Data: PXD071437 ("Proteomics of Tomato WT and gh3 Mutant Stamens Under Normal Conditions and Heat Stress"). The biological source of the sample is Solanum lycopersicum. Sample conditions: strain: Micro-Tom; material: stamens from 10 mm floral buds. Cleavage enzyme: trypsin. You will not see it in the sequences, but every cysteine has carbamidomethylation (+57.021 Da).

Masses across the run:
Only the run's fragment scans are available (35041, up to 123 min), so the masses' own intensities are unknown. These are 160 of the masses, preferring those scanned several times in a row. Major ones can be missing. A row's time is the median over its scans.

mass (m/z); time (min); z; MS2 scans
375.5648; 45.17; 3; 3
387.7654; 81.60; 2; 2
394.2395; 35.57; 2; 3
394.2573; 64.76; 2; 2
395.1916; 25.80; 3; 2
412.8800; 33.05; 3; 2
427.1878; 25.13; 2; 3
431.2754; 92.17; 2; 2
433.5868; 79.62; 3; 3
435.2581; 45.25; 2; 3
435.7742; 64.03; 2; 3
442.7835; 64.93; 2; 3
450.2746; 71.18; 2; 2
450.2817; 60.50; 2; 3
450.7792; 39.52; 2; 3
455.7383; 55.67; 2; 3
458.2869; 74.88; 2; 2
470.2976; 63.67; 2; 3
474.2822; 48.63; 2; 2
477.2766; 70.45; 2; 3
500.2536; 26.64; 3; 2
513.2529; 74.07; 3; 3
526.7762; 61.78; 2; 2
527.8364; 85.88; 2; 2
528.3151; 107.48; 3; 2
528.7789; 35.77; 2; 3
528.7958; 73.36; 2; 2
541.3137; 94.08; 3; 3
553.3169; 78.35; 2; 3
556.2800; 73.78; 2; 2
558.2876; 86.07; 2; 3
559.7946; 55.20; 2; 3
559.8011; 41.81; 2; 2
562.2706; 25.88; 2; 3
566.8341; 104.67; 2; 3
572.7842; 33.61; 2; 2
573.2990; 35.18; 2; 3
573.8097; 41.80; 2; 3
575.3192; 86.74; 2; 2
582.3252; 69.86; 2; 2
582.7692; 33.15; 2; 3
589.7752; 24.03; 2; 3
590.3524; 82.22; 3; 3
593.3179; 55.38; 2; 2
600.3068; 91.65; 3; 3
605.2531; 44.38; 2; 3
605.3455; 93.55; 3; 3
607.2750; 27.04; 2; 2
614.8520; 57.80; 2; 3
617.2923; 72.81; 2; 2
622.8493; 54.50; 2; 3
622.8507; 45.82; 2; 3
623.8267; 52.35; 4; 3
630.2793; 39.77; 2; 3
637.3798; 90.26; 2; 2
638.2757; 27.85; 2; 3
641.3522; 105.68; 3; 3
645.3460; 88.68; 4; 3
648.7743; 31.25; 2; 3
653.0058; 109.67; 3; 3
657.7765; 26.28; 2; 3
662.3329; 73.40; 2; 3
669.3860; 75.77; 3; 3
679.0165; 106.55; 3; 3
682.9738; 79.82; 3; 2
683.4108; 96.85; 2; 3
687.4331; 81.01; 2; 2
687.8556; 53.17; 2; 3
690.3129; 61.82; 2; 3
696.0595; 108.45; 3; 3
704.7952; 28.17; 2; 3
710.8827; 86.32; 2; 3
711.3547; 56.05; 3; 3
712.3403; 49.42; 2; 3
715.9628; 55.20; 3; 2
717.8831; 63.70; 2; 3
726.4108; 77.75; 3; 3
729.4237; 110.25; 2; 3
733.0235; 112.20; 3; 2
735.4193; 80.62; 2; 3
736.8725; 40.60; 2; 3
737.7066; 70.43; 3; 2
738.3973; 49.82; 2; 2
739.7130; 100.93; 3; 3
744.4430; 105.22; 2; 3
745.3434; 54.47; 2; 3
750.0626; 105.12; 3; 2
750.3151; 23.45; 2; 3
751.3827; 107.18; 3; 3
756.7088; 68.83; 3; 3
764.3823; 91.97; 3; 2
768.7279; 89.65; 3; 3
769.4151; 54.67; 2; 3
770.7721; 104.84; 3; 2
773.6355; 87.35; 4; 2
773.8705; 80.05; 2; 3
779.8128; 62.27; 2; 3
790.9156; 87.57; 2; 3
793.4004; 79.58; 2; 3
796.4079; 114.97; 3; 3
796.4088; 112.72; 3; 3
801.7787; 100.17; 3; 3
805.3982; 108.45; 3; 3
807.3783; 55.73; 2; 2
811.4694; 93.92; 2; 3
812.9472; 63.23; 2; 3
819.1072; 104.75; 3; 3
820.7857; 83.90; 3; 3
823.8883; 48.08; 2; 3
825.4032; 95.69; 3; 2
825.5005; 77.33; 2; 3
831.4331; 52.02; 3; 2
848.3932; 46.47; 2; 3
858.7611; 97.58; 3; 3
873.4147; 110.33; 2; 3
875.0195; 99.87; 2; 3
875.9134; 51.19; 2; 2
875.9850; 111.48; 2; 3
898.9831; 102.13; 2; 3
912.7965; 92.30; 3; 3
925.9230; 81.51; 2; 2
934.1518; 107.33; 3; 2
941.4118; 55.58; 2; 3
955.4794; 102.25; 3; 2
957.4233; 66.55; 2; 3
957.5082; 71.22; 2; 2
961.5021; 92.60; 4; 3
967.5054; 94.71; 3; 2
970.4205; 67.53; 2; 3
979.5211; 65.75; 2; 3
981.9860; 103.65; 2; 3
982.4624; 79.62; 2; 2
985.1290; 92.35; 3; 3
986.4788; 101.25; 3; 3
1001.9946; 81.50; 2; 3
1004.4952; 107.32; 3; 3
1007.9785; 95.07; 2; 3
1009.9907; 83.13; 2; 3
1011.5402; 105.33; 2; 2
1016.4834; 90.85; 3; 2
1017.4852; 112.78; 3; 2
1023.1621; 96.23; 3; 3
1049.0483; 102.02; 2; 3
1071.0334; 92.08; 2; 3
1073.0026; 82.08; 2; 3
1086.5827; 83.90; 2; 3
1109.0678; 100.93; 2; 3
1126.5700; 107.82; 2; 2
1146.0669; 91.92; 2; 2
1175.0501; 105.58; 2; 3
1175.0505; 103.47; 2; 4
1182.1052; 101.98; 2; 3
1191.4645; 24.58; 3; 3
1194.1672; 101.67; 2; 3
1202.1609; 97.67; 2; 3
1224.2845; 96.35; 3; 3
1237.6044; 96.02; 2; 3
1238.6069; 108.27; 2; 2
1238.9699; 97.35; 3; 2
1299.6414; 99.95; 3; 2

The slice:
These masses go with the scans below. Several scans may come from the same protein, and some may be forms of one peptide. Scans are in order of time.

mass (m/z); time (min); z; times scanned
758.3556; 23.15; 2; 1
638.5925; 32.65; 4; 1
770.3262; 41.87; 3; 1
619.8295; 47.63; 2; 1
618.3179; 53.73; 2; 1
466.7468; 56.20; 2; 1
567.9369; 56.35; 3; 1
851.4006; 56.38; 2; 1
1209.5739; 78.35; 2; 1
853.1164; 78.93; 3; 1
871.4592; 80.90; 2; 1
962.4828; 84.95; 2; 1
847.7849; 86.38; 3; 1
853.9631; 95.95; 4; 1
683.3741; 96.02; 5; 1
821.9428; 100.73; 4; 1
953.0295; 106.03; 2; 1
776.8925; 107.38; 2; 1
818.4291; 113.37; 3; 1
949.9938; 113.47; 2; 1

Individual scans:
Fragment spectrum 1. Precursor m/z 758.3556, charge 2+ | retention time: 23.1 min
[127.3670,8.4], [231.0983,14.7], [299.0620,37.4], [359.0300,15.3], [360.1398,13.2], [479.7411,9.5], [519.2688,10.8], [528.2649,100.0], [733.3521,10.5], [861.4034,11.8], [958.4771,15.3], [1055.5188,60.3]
Ranking: {"TEETPPQTGAANGSR": "high"}
From: RRM domain-containing protein (LOC101249376, A0A3Q7H4R1)
Assigned peaks:
733.3521,y8
861.4034,y9
958.4771,y10
479.7411,y10^2+
1055.5188,y11
528.2649,y11^2+
231.0983,b2
360.1398,b3
519.2688,y11-H2O^2+

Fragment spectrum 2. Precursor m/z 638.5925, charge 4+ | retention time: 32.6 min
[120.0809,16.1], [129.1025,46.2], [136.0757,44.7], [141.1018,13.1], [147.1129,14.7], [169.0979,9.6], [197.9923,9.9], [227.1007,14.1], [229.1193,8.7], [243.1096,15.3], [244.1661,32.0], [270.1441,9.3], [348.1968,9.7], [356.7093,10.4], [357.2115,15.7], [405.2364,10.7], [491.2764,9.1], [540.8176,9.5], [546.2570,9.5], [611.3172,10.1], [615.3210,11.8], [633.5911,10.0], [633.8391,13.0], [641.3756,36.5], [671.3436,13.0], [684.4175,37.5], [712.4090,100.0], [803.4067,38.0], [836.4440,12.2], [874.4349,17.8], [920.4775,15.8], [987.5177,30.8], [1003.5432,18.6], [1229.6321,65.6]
Ranking: {"KRPSTAAPATVNQPESSINTEKPK": "high"}
From: UDP-N-acetylglucosamine--dolichyl-phosphate N-acetylglucosaminephosphotransferase (LOC101256171, A0A3Q7FYN9)
Assigned peaks:
147.1129,y1
244.1661,y2
1003.5432,y9
1229.6321,y11
615.3210,y11^2+
836.4440,y15^2+
920.4775,y17^2+
641.3756,b6
712.4090,b7
356.7093,b7^2+
405.2364,b8^2+
491.2764,b10^2+
540.8176,b11^2+
129.1025,y1-H2O
348.1968,b7-NH3^2+
684.4175,a7
141.1018,internal-AP-CO
169.0979,internal-AP
227.1007,internal-PE
243.1096,internal-NQ
270.1441,internal-PAT
611.3172,internal-PATVNQ

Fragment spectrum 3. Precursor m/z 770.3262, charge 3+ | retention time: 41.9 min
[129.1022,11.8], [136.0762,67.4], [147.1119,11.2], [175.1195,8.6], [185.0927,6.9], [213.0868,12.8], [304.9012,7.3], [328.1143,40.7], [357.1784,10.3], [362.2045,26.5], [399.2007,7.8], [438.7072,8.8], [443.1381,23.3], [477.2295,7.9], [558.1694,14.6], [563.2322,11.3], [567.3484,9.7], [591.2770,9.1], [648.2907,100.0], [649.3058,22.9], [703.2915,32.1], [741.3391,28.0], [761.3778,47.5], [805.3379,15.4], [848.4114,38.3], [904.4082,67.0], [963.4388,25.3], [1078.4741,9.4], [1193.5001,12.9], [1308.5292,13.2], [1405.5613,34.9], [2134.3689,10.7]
Ranking: {"YPDDKDAVPDDDDSLGNDGSAK": "very high"}
From: UspA domain-containing protein (LOC101265203, A0A3Q7FDE7)
Assigned peaks:
147.1119,y1
362.2045,y4
477.2295,y5
591.2770,y6
648.2907,y7
761.3778,y8
848.4114,y9
963.4388,y10
1078.4741,y11
1193.5001,y12
1308.5292,y13
1405.5613,y14
703.2915,y14^2+
805.3379,b7
904.4082,b8
129.1022,y1-H2O
185.0927,internal-PD-CO
213.0868,internal-PD
328.1143,internal-PDD
443.1381,internal-PDDD
558.1694,internal-PDDDD
136.0762,Y immonium

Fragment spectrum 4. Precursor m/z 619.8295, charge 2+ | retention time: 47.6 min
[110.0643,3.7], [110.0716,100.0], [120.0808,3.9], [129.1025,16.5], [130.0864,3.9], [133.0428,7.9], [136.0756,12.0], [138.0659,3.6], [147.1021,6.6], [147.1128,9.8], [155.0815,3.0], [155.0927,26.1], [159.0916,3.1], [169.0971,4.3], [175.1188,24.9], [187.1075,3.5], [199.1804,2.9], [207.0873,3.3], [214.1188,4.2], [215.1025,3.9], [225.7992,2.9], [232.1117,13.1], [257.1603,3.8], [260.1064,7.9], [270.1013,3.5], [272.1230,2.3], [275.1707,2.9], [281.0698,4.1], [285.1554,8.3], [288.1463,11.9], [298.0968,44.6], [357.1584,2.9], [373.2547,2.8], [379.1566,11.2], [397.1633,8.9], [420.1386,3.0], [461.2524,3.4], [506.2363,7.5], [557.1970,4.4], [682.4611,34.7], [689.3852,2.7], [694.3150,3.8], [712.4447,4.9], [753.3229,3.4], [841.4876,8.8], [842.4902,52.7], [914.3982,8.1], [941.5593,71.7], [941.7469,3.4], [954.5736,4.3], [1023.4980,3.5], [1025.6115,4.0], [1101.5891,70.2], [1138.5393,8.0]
Ranking: {"HCVCPVIVVR": "very high"}
From: UspA domain-containing protein (LOC101265203, A0A3Q7FDE7)
Assigned peaks:
175.1188,y1
373.2547,y3
682.4611,y6
842.4902,y7
941.5593,y8
1101.5891,y9
298.0968,b2
397.1633,b3
557.1970,b4
753.3229,b6
257.1603,y2-NH3
379.1566,b3-H2O
270.1013,a2
232.1117,internal-CV-CO
260.1064,internal-CV
357.1584,internal-VCP
420.1386,internal-CVC
110.0716,H immonium
133.0428,C(cam) immonium
Looks chimeric with: VNALENVVKPR (2+), giving b2 214.1188, b3 285.1554, y6 712.4447, y7 841.4876, y8 954.5736, y9 1025.6115

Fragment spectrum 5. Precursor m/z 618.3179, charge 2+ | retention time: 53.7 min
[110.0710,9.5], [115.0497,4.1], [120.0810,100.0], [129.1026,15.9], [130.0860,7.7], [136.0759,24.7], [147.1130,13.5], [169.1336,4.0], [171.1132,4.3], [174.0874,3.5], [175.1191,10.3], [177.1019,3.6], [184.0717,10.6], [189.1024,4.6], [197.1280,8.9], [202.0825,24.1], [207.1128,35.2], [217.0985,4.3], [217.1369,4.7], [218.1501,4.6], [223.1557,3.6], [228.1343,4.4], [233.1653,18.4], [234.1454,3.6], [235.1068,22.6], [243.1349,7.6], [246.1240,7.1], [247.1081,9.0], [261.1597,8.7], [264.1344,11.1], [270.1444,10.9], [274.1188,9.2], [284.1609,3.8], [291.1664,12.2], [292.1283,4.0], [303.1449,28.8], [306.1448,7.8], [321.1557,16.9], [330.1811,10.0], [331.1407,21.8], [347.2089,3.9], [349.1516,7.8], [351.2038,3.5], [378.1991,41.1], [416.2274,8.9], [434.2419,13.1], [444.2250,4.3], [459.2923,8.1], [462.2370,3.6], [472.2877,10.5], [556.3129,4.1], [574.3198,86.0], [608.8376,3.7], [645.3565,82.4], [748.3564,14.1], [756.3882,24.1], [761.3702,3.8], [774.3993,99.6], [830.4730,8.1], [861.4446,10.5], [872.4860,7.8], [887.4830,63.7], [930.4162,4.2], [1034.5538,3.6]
Ranking: {"GGSFLEAPVSGSK": "very high"}
From: Uncharacterized protein (SSR1, A0A3Q7I0E1)
Assigned peaks:
147.1130,y1
234.1454,y2
291.1664,y3
378.1991,y4
574.3198,y6
645.3565,y7
774.3993,y8
887.4830,y9
1034.5538,y10
115.0497,b2
202.0825,b3
349.1516,b4
462.2370,b5
129.1026,y1-H2O
130.0860,y1-NH3
556.3129,y6-H2O
756.3882,y8-H2O
184.0717,b3-H2O
331.1407,b4-H2O
444.2250,b5-H2O
174.0874,a3
321.1557,a4
434.2419,a5
169.1336,internal-PV-CO
197.1280,internal-PV
207.1128,internal-SF-CO
217.0985,internal-SF-H2O
233.1653,internal-FL-CO
235.1068,internal-SF
243.1349,internal-LE
261.1597,internal-FL
274.1188,internal-GSF-H2O
284.1609,internal-PVS
292.1283,internal-GSF
120.0810,F immonium

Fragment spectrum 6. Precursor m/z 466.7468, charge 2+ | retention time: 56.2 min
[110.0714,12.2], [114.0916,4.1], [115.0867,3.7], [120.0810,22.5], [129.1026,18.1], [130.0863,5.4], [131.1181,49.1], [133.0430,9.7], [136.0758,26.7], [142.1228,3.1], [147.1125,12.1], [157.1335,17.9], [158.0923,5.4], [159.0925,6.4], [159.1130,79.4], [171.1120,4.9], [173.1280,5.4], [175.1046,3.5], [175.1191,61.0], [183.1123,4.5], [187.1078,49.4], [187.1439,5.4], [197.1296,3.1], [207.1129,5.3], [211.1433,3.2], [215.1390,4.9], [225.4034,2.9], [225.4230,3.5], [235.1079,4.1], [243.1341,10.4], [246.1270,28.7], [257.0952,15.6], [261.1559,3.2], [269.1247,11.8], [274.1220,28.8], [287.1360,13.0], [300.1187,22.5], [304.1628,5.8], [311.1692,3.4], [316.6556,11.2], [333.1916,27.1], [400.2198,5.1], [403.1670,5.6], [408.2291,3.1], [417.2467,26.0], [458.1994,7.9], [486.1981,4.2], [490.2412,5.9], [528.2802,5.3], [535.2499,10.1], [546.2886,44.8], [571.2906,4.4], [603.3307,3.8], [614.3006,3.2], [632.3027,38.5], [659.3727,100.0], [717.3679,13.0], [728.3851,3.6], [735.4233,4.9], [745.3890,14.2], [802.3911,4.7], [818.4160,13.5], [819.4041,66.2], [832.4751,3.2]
Ranking: {"LCLEIER": "very high"}
From: UspA domain-containing protein (LOC101265203, A0A3Q7FDE7)
Assigned peaks:
175.1191,y1
304.1628,y2
417.2467,y3
546.2886,y4
659.3727,y5
819.4041,y6
274.1220,b2
158.0923,y1-NH3
287.1360,y2-NH3
400.2198,y3-NH3
528.2802,y4-H2O
246.1270,a2
403.1670,internal-CLE
133.0430,C(cam) immonium

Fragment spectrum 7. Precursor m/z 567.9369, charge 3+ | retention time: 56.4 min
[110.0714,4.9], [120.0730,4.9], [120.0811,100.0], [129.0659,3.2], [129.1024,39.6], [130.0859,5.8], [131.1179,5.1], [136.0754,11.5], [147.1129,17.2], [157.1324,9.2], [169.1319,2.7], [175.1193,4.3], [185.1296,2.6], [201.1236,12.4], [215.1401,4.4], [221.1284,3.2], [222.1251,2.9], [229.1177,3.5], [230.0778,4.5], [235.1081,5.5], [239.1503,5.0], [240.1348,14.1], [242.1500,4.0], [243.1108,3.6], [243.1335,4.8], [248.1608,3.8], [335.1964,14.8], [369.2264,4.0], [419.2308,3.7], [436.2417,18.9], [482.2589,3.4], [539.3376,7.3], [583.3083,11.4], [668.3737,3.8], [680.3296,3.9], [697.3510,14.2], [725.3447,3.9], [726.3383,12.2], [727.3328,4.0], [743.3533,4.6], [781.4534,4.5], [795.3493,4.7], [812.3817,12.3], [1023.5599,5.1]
Ranking: {"QKLEEDFDNFTSTK": "very high"}
From: UspA domain-containing protein (LOC101265203, A0A3Q7FDE7)
Assigned peaks:
147.1129,y1
248.1608,y2
335.1964,y3
436.2417,y4
583.3083,y5
697.3510,y6
812.3817,y7
743.3533,b6
129.1024,y1-H2O
130.0859,y1-NH3
680.3296,y6-NH3
795.3493,y7-NH3
239.1503,b2-H2O
240.1348,b2-NH3
120.0811,b2-H2O^2+
482.2589,b4-NH3
725.3447,b6-H2O
726.3383,b6-NH3
215.1401,internal-LE-CO
230.0778,internal-DN
243.1335,internal-LE

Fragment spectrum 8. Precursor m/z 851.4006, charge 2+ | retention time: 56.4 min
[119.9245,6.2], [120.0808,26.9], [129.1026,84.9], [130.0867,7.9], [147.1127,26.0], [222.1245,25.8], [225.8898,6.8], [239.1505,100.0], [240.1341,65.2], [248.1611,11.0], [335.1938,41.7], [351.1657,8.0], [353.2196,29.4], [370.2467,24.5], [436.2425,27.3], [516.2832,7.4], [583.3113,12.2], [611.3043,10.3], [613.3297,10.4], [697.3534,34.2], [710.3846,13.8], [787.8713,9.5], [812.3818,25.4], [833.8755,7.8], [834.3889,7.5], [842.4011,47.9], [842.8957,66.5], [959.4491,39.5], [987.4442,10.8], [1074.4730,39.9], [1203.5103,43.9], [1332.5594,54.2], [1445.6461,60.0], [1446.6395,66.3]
The same neutral mass as scan 7, at another charge and at about the same time. Shared peaks include that scan's y1, y2, y3, y4, y5, y6 and y7.
Ranking: {"QKLEEDFDNFTSTK": "very high"}
From: UspA domain-containing protein (LOC101265203, A0A3Q7FDE7)
Assigned peaks:
147.1127,y1
248.1611,y2
335.1938,y3
436.2425,y4
583.3113,y5
697.3534,y6
812.3818,y7
959.4491,y8
1074.4730,y9
1203.5103,y10
1332.5594,y11
1445.6461,y12
370.2467,b3
129.1026,y1-H2O
130.0867,y1-NH3
239.1505,b2-H2O
240.1341,b2-NH3
353.2196,b3-NH3
611.3043,b5-NH3
987.4442,b8-H2O
842.4011,precursor-H2O^2+
842.8957,precursor-NH3^2+
120.0808,F immonium
1446.6395,y12 13C

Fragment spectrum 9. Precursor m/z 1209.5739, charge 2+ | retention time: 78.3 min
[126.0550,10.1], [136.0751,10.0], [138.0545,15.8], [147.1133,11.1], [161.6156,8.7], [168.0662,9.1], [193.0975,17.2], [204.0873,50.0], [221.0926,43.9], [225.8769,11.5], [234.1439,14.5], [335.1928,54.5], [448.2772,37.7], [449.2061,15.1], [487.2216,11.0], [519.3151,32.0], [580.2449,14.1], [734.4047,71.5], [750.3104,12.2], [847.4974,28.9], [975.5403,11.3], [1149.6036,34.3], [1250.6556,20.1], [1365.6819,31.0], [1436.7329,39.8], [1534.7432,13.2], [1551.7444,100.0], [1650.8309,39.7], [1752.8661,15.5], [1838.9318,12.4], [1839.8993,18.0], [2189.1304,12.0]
Ranking: {"GYIDMSTVDADTSSQISQAITSK": "very high"}
From: Uncharacterized protein (SSR1, A0A3Q7I0E1)
Assigned peaks:
147.1133,y1
234.1439,y2
335.1928,y3
448.2772,y4
519.3151,y5
734.4047,y7
847.4974,y8
975.5403,y9
1149.6036,y11
1250.6556,y12
1365.6819,y13
1436.7329,y14
1551.7444,y15
1650.8309,y16
1838.9318,y18
221.0926,b2
449.2061,b4
580.2449,b5
1534.7432,y15-NH3
750.3104,b7-H2O
193.0975,a2
136.0751,Y immonium

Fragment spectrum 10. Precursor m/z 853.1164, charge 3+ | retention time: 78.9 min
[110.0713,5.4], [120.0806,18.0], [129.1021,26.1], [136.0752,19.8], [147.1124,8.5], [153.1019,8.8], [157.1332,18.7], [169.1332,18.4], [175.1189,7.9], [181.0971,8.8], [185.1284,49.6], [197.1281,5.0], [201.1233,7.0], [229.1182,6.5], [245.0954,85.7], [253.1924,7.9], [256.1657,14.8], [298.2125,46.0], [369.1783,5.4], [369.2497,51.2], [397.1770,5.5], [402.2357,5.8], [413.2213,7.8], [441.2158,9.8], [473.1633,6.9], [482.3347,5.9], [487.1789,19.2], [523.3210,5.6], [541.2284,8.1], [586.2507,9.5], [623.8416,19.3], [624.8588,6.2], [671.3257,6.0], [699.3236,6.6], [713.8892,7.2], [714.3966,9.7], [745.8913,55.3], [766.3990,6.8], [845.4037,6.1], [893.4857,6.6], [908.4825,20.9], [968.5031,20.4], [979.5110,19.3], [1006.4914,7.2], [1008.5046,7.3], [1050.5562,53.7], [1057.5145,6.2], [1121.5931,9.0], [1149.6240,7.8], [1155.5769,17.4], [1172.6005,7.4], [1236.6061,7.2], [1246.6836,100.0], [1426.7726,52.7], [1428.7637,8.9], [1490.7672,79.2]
Ranking: {"LALALGDENAVPM(ox)PVAAAANETFKK": "very high"}
From: Uncharacterized protein (SSR1, A0A3Q7I0E1)
Assigned peaks:
147.1124,y1
523.3210,y4
908.4825,y8
979.5110,y9
1050.5562,y10
1149.6240,y11
1246.6836,y12
623.8416,y12^2+
1490.7672,y14
745.8913,y14^2+
185.1284,b2
298.2125,b3
369.2497,b4
482.3347,b5
968.5031,b10
129.1021,y1-H2O
1426.7726,y14-CH4SO
713.8892,y14-CH4SO^2+
157.1332,a2
169.1332,internal-VP-CO
197.1281,internal-VP
245.0954,internal-PM(ox)
256.1657,internal-ALA
441.2158,internal-VPM(ox)P
120.0806,F immonium
714.3966,y14-CH4SO^2+ 13C

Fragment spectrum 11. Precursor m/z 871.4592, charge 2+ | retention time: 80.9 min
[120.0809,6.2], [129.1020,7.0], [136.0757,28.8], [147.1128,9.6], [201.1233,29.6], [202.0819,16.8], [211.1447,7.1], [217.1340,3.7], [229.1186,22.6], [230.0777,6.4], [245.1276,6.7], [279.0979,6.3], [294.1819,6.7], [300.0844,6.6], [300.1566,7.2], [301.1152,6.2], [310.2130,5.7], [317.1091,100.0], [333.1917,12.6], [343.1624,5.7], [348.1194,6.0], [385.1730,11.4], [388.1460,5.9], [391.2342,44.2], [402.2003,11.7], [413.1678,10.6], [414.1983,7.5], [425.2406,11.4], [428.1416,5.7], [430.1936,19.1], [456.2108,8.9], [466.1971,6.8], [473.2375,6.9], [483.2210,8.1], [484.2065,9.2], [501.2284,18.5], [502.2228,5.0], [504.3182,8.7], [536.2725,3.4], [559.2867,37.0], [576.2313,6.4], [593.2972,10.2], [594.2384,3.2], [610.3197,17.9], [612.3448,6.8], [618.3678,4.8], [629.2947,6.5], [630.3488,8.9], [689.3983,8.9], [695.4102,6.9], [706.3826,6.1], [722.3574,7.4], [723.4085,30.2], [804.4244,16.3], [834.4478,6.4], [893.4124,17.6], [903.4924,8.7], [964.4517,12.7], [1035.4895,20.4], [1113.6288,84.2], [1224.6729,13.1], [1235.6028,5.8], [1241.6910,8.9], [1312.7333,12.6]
Ranking: {"SNDLAQPLVDANIPFK": "very high"}
From: UspA domain-containing protein (LOC101265203, A0A3Q7FDE7)
Assigned peaks:
147.1128,y1
294.1819,y2
391.2342,y3
504.3182,y4
618.3678,y5
689.3983,y6
804.4244,y7
903.4924,y8
1113.6288,y10
1241.6910,y11
1312.7333,y12
202.0819,b2
317.1091,b3
430.1936,b4
501.2284,b5
629.2947,b6
129.1020,y1-H2O
1224.6729,y11-NH3
612.3448,y11-H2O^2+
300.0844,b3-NH3
413.1678,b4-NH3
483.2210,b5-H2O
484.2065,b5-NH3
402.2003,a4
473.2375,a5
211.1447,internal-PL
217.1340,internal-PF-CO
230.0777,internal-ND
245.1276,internal-PF
300.1566,internal-DLA
301.1152,internal-DAN
310.2130,internal-PLV
343.1624,internal-NDL
414.1983,internal-NDLA
425.2406,internal-PLVD
610.3197,internal-PLVDAN
120.0809,F immonium
Looks chimeric with: DLYDSIAAGNYPEWK (2+), giving b2 229.1186, y2 333.1917, y4 559.2867, b5 594.2384, y7 893.4124, y8 964.4517, y9 1035.4895, y11 1235.6028

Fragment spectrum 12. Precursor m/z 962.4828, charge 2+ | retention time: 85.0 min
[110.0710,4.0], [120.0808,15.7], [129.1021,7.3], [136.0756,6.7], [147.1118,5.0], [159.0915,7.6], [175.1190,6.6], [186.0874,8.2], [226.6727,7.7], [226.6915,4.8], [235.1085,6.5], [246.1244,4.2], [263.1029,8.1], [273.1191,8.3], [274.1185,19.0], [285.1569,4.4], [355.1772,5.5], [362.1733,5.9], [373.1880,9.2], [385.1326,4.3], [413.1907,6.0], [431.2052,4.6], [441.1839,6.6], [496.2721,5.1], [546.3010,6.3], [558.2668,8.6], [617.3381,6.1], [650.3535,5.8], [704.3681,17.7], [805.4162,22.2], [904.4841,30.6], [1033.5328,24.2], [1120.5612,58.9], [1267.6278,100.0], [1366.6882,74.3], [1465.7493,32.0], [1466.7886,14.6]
Ranking: {"GQSWVVFSEVTSASNAVR": "very high"}
From: RRM domain-containing protein (LOC101249376, A0A3Q7H4R1)
Assigned peaks:
175.1190,y1
546.3010,y5
617.3381,y6
704.3681,y7
805.4162,y8
904.4841,y9
1033.5328,y10
1120.5612,y11
1267.6278,y12
1366.6882,y13
186.0874,b2
273.1191,b3
558.2668,b5
441.1839,b4-H2O
235.1085,internal-FS
246.1244,internal-SW-CO
274.1185,internal-SW
285.1569,internal-NAV
355.1772,internal-SWV-H2O
373.1880,internal-SWV
120.0808,F immonium
159.0915,W immonium

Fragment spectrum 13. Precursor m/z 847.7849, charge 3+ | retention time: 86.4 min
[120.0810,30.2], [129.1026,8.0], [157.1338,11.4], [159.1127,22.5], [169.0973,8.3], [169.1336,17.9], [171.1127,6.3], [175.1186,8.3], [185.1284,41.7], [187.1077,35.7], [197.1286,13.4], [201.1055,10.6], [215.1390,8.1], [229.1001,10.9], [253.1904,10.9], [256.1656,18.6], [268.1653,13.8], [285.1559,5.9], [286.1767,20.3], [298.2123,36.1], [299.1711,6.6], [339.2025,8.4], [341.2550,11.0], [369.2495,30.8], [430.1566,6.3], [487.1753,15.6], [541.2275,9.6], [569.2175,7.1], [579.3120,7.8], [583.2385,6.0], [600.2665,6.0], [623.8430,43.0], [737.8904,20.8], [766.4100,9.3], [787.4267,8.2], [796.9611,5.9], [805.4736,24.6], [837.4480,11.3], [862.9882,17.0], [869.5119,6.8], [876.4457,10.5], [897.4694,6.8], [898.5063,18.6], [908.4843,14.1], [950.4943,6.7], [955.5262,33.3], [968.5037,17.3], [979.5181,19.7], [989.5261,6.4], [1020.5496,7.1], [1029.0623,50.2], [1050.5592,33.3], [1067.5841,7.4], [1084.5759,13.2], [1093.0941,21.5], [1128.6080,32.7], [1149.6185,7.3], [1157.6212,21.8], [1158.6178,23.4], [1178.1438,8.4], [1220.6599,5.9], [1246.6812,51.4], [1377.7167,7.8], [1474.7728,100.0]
Against scan 10, this peptide measures about 15.99 Da lighter. The peaks in common include scan 10's b4, b10, y8, y9, y10, y11, y12 and y12^2+. Moved by the same mass, divided by the ion's charge: that scan's y14 to 1474.7728, y14^2+ to 737.8904.
Ranking: {"LALALGDENAVPMPVAAAANETFKK": "very high"}
From: Uncharacterized protein (SSR1, A0A3Q7I0E1)
Assigned peaks:
766.4100,y6
837.4480,y7
908.4843,y8
979.5181,y9
1050.5592,y10
1149.6185,y11
1246.6812,y12
623.8430,y12^2+
1377.7167,y13
1474.7728,y14
737.8904,y14^2+
787.4267,y15^2+
185.1284,b2
298.2123,b3
369.2495,b4
897.4694,b9
968.5037,b10
129.1026,y1-H2O
950.4943,b10-H2O
157.1338,a2
341.2550,a4
169.1336,internal-VP-CO
171.1127,internal-LG
197.1286,internal-VP
201.1055,internal-PM-CO
229.1001,internal-PM
256.1656,internal-ALA
268.1653,internal-AVP
285.1559,internal-NAV
339.2025,internal-PVAA
430.1566,internal-DENA
120.0810,F immonium

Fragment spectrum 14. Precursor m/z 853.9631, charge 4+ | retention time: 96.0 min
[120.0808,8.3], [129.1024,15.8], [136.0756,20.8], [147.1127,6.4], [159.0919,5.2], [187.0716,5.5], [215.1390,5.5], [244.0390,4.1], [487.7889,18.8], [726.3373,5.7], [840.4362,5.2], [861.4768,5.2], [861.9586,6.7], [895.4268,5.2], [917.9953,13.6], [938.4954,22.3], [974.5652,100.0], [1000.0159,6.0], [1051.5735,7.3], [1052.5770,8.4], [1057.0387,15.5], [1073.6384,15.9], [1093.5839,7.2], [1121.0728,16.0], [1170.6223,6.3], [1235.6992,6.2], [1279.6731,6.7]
Ranking: {"KPAEDGQLVILAAGDKDLYDQVVPAFDVLGKK": "high"}
From: Uncharacterized protein (SSR1, A0A3Q7I0E1)
Assigned peaks:
147.1127,y1
974.5652,y9
487.7889,y9^2+
1073.6384,y10
726.3373,b7
938.4954,b9
1051.5735,b10
1235.6992,b12
917.9953,b18^2+
1057.0387,b20^2+
1121.0728,b21^2+
1170.6223,b22^2+
129.1024,y1-H2O
120.0808,F immonium
136.0756,Y immonium
1052.5770,b10 13C

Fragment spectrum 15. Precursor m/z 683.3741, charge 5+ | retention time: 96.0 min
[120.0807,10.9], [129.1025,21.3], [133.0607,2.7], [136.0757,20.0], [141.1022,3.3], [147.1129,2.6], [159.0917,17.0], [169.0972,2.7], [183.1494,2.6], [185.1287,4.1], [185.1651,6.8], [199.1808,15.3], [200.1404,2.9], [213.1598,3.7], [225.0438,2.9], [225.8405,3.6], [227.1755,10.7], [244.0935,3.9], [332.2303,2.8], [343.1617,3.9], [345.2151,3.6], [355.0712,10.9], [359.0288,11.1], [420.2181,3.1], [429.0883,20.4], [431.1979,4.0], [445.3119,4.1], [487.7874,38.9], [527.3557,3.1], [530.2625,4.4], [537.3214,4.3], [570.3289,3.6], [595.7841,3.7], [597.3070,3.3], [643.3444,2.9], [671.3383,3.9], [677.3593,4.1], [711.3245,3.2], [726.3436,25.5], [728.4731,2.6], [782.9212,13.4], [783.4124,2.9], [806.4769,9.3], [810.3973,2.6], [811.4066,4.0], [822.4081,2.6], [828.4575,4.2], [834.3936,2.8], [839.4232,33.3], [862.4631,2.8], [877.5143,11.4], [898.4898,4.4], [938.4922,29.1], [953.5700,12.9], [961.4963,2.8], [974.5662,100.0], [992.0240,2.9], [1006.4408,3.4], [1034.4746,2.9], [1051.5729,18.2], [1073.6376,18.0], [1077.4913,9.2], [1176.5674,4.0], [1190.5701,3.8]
Same neutral mass as scan 14, in a different charge state and at about the same time. Shared peaks include that scan's b7, b9, b10, y1, y9, y9^2+ and y10.
Ranking: {"KPAEDGQLVILAAGDKDLYDQVVPAFDVLGKK": "high"}
From: Uncharacterized protein (SSR1, A0A3Q7I0E1)
Assigned peaks:
147.1129,y1
332.2303,y3
445.3119,y4
806.4769,y7
877.5143,y8
974.5662,y9
487.7874,y9^2+
1073.6376,y10
537.3214,y10^2+
726.3436,b7
839.4232,b8
420.2181,b8^2+
938.4922,b9
1051.5729,b10
129.1025,y1-H2O
527.3557,y5-NH3
822.4081,b8-NH3
141.1022,internal-PA-CO
169.0972,internal-PA
185.1287,internal-LA
185.1651,internal-LV-CO
199.1808,internal-IL-CO
213.1598,internal-LV
227.1755,internal-IL
244.0935,internal-DQ
343.1617,internal-DQV
530.2625,internal-PAFDV
643.3444,internal-PAFDVL
120.0807,F immonium
136.0757,Y immonium

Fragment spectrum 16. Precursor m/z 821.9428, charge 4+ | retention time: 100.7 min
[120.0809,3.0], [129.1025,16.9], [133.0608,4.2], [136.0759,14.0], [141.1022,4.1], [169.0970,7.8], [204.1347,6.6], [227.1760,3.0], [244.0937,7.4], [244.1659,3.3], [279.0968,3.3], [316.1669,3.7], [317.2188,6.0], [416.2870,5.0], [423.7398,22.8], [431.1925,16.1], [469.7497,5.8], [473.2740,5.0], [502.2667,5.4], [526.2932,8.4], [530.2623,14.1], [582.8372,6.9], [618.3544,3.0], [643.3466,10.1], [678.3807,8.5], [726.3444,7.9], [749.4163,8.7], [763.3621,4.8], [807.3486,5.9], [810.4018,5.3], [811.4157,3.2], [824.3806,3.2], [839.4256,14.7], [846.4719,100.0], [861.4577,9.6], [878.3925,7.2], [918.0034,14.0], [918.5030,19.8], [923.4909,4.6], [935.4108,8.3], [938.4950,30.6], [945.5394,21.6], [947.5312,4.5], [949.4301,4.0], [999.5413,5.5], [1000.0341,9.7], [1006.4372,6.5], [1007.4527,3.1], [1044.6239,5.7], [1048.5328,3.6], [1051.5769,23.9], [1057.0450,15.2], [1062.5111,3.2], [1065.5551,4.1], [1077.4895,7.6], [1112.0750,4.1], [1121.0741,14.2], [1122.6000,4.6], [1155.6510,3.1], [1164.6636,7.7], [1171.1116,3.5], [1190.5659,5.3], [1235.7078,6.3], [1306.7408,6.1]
Against scan 14, this peptide measures about 128.08 Da lighter. The peaks in common include scan 14's b7, b9, b10, b12, b18^2+, b20^2+ and b21^2+. Moved by the same mass, divided by the ion's charge: that scan's y9 to 846.4719 (y8 here), y9^2+ to 423.7398 (y8^2+ here), y10 to 945.5394 (y9 here).
Ranking: {"KPAEDGQLVILAAGDKDLYDQVVPAFDVLGK": "very high"}
From: Uncharacterized protein (SSR1, A0A3Q7I0E1)
Assigned peaks:
204.1347,y2
317.2188,y3
416.2870,y4
678.3807,y6
749.4163,y7
846.4719,y8
423.7398,y8^2+
945.5394,y9
473.2740,y9^2+
726.3444,b7
839.4256,b8
938.4950,b9
469.7497,b9^2+
1051.5769,b10
526.2932,b10^2+
1164.6636,b11
582.8372,b11^2+
1235.7078,b12
618.3544,b12^2+
1306.7408,b13
861.4577,b17^2+
918.0034,b18^2+
1057.0450,b20^2+
1121.0741,b21^2+
129.1025,y1-H2O
1155.6510,y11-NH3
1048.5328,b20-NH3^2+
1112.0750,b21-H2O^2+
141.1022,internal-PA-CO
169.0970,internal-PA
227.1760,internal-IL
244.0937,internal-DQ
279.0968,internal-YD
316.1669,internal-PAF
431.1925,internal-PAFD
530.2623,internal-PAFDV
643.3466,internal-PAFDVL
120.0809,F immonium
136.0759,Y immonium
918.5030,b18^2+ 13C

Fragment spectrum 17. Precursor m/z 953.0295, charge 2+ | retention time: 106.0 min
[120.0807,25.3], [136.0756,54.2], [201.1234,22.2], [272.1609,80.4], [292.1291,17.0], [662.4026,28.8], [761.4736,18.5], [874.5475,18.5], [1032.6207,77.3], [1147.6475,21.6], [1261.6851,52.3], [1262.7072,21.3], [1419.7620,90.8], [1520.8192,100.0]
Ranking: {"TGLLTGTNDGTLVNLFLR": "very high"}
From: UDP-N-acetylglucosamine--dolichyl-phosphate N-acetylglucosaminephosphotransferase (LOC101256171, A0A3Q7FYN9)
Assigned peaks:
662.4026,y5
761.4736,y6
874.5475,y7
1032.6207,y9
1147.6475,y10
1261.6851,y11
1419.7620,y13
1520.8192,y14
272.1609,b3
120.0807,F immonium

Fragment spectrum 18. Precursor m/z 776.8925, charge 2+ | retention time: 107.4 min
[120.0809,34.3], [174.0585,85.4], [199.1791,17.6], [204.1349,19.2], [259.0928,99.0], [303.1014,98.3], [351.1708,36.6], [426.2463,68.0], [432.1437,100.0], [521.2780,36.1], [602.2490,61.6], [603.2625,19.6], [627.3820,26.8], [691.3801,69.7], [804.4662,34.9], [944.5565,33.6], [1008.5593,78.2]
Ranking: {"(ac)-MEEIGFLGIGIM(ox)GK": "very high"}
From: Uncharacterized protein (SSR1, A0A3Q7I0E1)
Assigned peaks:
204.1349,y2
351.1708,y3
521.2780,y5
691.3801,y7
804.4662,y8
1008.5593,y10
174.0585,b1
303.1014,b2
432.1437,b3
602.2490,b5
627.3820,y7-CH4SO
944.5565,y10-CH4SO
259.0928,internal-EE
120.0809,F immonium

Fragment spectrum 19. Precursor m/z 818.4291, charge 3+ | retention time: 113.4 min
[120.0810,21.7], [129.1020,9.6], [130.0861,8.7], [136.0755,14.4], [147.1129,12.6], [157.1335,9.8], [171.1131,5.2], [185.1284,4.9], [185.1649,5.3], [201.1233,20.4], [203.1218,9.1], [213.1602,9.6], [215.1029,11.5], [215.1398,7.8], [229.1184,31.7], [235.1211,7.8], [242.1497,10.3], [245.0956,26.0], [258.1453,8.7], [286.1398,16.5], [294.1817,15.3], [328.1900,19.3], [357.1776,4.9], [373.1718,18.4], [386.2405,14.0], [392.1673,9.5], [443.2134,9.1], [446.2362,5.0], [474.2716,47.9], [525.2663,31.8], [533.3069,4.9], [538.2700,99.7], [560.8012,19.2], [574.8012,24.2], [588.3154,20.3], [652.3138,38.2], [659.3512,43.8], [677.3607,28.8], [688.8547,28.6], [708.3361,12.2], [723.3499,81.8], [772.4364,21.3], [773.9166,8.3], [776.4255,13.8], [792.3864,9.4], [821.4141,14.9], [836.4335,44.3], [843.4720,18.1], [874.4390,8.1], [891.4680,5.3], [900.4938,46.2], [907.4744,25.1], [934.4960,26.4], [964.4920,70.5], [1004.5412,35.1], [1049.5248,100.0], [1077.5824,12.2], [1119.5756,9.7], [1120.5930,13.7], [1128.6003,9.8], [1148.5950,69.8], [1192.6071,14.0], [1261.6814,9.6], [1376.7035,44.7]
Ranking: {"SGLDPHTLLDVLDLGAIANPM(ox)FK": "very high"}
From: Uncharacterized protein (SSR1, A0A3Q7I0E1)
Assigned peaks:
147.1129,y1
294.1817,y2
538.2700,y4
652.3138,y5
723.3499,y6
836.4335,y7
907.4744,y8
964.4920,y9
1077.5824,y10
1192.6071,y11
258.1453,b3
373.1718,b4
708.3361,b7
821.4141,b8
934.4960,b9
1049.5248,b10
525.2663,b10^2+
1148.5950,b11
574.8012,b11^2+
1261.6814,b12
1376.7035,b13
688.8547,b13^2+
773.9166,b15^2+
129.1020,y1-H2O
130.0861,y1-NH3
474.2716,y4-CH4SO
588.3154,y5-CH4SO
659.3512,y6-CH4SO
772.4364,y7-CH4SO
843.4720,y8-CH4SO
900.4938,y9-CH4SO
1128.6003,y11-CH4SO
1120.5930,a11
157.1335,internal-AI-CO
171.1131,internal-GL
185.1284,internal-AI
185.1649,internal-VL-CO
201.1233,internal-LD-CO
213.1602,internal-VL
215.1029,internal-DV
215.1398,internal-TL
229.1184,internal-LD
235.1211,internal-PH
242.1497,internal-LGA
245.0956,internal-PM(ox)
286.1398,internal-GLD
357.1776,internal-DLGA
392.1673,internal-PM(ox)F
443.2134,internal-DVLD
677.3607,internal-PHTLLD
120.0810,F immonium

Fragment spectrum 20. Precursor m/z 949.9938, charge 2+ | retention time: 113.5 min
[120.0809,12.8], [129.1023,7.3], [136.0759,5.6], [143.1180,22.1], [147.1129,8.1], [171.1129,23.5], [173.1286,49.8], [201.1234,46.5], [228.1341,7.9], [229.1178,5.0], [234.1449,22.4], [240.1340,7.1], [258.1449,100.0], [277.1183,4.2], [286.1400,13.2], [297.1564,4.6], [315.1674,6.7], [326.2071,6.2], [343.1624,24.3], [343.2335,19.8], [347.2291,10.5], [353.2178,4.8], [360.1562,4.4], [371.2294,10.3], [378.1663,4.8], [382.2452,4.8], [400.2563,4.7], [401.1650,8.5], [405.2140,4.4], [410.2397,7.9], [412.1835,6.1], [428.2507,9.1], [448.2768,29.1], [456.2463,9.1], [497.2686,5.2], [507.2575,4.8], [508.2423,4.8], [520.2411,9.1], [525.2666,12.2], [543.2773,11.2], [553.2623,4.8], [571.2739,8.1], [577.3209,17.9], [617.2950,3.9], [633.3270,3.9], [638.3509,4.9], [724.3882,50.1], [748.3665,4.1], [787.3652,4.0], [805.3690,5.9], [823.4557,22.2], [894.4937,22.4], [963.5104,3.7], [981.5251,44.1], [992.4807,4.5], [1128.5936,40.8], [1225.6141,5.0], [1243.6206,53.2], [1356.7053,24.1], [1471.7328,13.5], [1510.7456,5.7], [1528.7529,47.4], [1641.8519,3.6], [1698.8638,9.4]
Ranking: {"SLGLGDLDFSAVFETLSK": "very high"}
From: Uncharacterized protein (SSR1, A0A3Q7I0E1)
Assigned peaks:
147.1129,y1
234.1449,y2
347.2291,y3
448.2768,y4
577.3209,y5
724.3882,y6
823.4557,y7
894.4937,y8
981.5251,y9
1128.5936,y10
1243.6206,y11
1356.7053,y12
1471.7328,y13
1528.7529,y14
1641.8519,y15
1698.8638,y16
201.1234,b2
258.1449,b3
371.2294,b4
428.2507,b5
543.2773,b6
129.1023,y1-H2O
963.5104,y9-H2O
1225.6141,y11-H2O
1510.7456,y14-H2O
240.1340,b3-H2O
353.2178,b4-H2O
410.2397,b5-H2O
525.2666,b6-H2O
638.3509,b7-H2O
173.1286,a2
343.2335,a4
400.2563,a5
143.1180,internal-LG-CO
171.1129,internal-LG
228.1341,internal-GLG
229.1178,internal-DL
277.1183,internal-FE
286.1400,internal-LGD
343.1624,internal-GLGD
360.1562,internal-FET-H2O
378.1663,internal-FET
401.1650,internal-GDLD
405.2140,internal-FSAV
120.0809,F immonium

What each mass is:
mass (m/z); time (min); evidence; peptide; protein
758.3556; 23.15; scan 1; TEETPPQTGAANGSR; RRM domain-containing protein (A0A3Q7H4R1)
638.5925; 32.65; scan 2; KRPSTAAPATVNQPESSINTEKPK; UDP-N-acetylglucosamine--dolichyl-phosphate N-acetylglucosaminephosphotransferase (A0A3Q7FYN9)
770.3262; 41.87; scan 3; YPDDKDAVPDDDDSLGNDGSAK; UspA domain-containing protein (A0A3Q7FDE7)
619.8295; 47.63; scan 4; HCVCPVIVVR; UspA domain-containing protein (A0A3Q7FDE7)
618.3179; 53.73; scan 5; GGSFLEAPVSGSK; SSR1
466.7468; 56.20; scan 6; LCLEIER; UspA domain-containing protein (A0A3Q7FDE7)
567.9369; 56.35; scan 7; QKLEEDFDNFTSTK; UspA domain-containing protein (A0A3Q7FDE7)
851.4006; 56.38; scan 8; QKLEEDFDNFTSTK; UspA domain-containing protein (A0A3Q7FDE7)
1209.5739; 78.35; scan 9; GYIDMSTVDADTSSQISQAITSK; SSR1
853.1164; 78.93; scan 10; LALALGDENAVPM(ox)PVAAAANETFKK; SSR1
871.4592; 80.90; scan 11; SNDLAQPLVDANIPFK; UspA domain-containing protein (A0A3Q7FDE7)
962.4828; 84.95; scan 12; GQSWVVFSEVTSASNAVR; RRM domain-containing protein (A0A3Q7H4R1)
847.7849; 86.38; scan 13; LALALGDENAVPMPVAAAANETFKK; SSR1
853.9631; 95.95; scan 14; KPAEDGQLVILAAGDKDLYDQVVPAFDVLGKK; SSR1
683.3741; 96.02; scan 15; KPAEDGQLVILAAGDKDLYDQVVPAFDVLGKK; SSR1
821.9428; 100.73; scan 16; KPAEDGQLVILAAGDKDLYDQVVPAFDVLGK; SSR1
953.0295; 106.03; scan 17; TGLLTGTNDGTLVNLFLR; UDP-N-acetylglucosamine--dolichyl-phosphate N-acetylglucosaminephosphotransferase (A0A3Q7FYN9)
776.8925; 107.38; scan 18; (ac)-MEEIGFLGIGIM(ox)GK; SSR1
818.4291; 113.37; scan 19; SGLDPHTLLDVLDLGAIANPM(ox)FK; SSR1
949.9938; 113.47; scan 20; SLGLGDLDFSAVFETLSK; SSR1

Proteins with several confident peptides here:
- Scans 1 and 12: 2 peptides of RRM domain-containing protein (LOC101249376, A0A3Q7H4R1). These scans cover residues 54-71 and 118-132 of its 233 residues.
- Scans 2 and 17: 2 peptides of UDP-N-acetylglucosamine--dolichyl-phosphate N-acetylglucosaminephosphotransferase (LOC101256171, A0A3Q7FYN9). These scans cover residues 5-28 and 371-388 of its 425 residues.
- Scans 3, 4, 6, 7, 8 and 11: 5 peptides of UspA domain-containing protein (LOC101265203, A0A3Q7FDE7). These scans cover residues 121-150, 163-169 and 203-234 of its 267 residues.
- Scans 5, 9, 10, 13, 14, 15, 16, 18, 19 and 20: 8 peptides of Uncharacterized protein (SSR1, A0A3Q7I0E1). These scans cover residues 1-14, 90-157, 195-217, 243-267 and 270-287 of its 287 residues.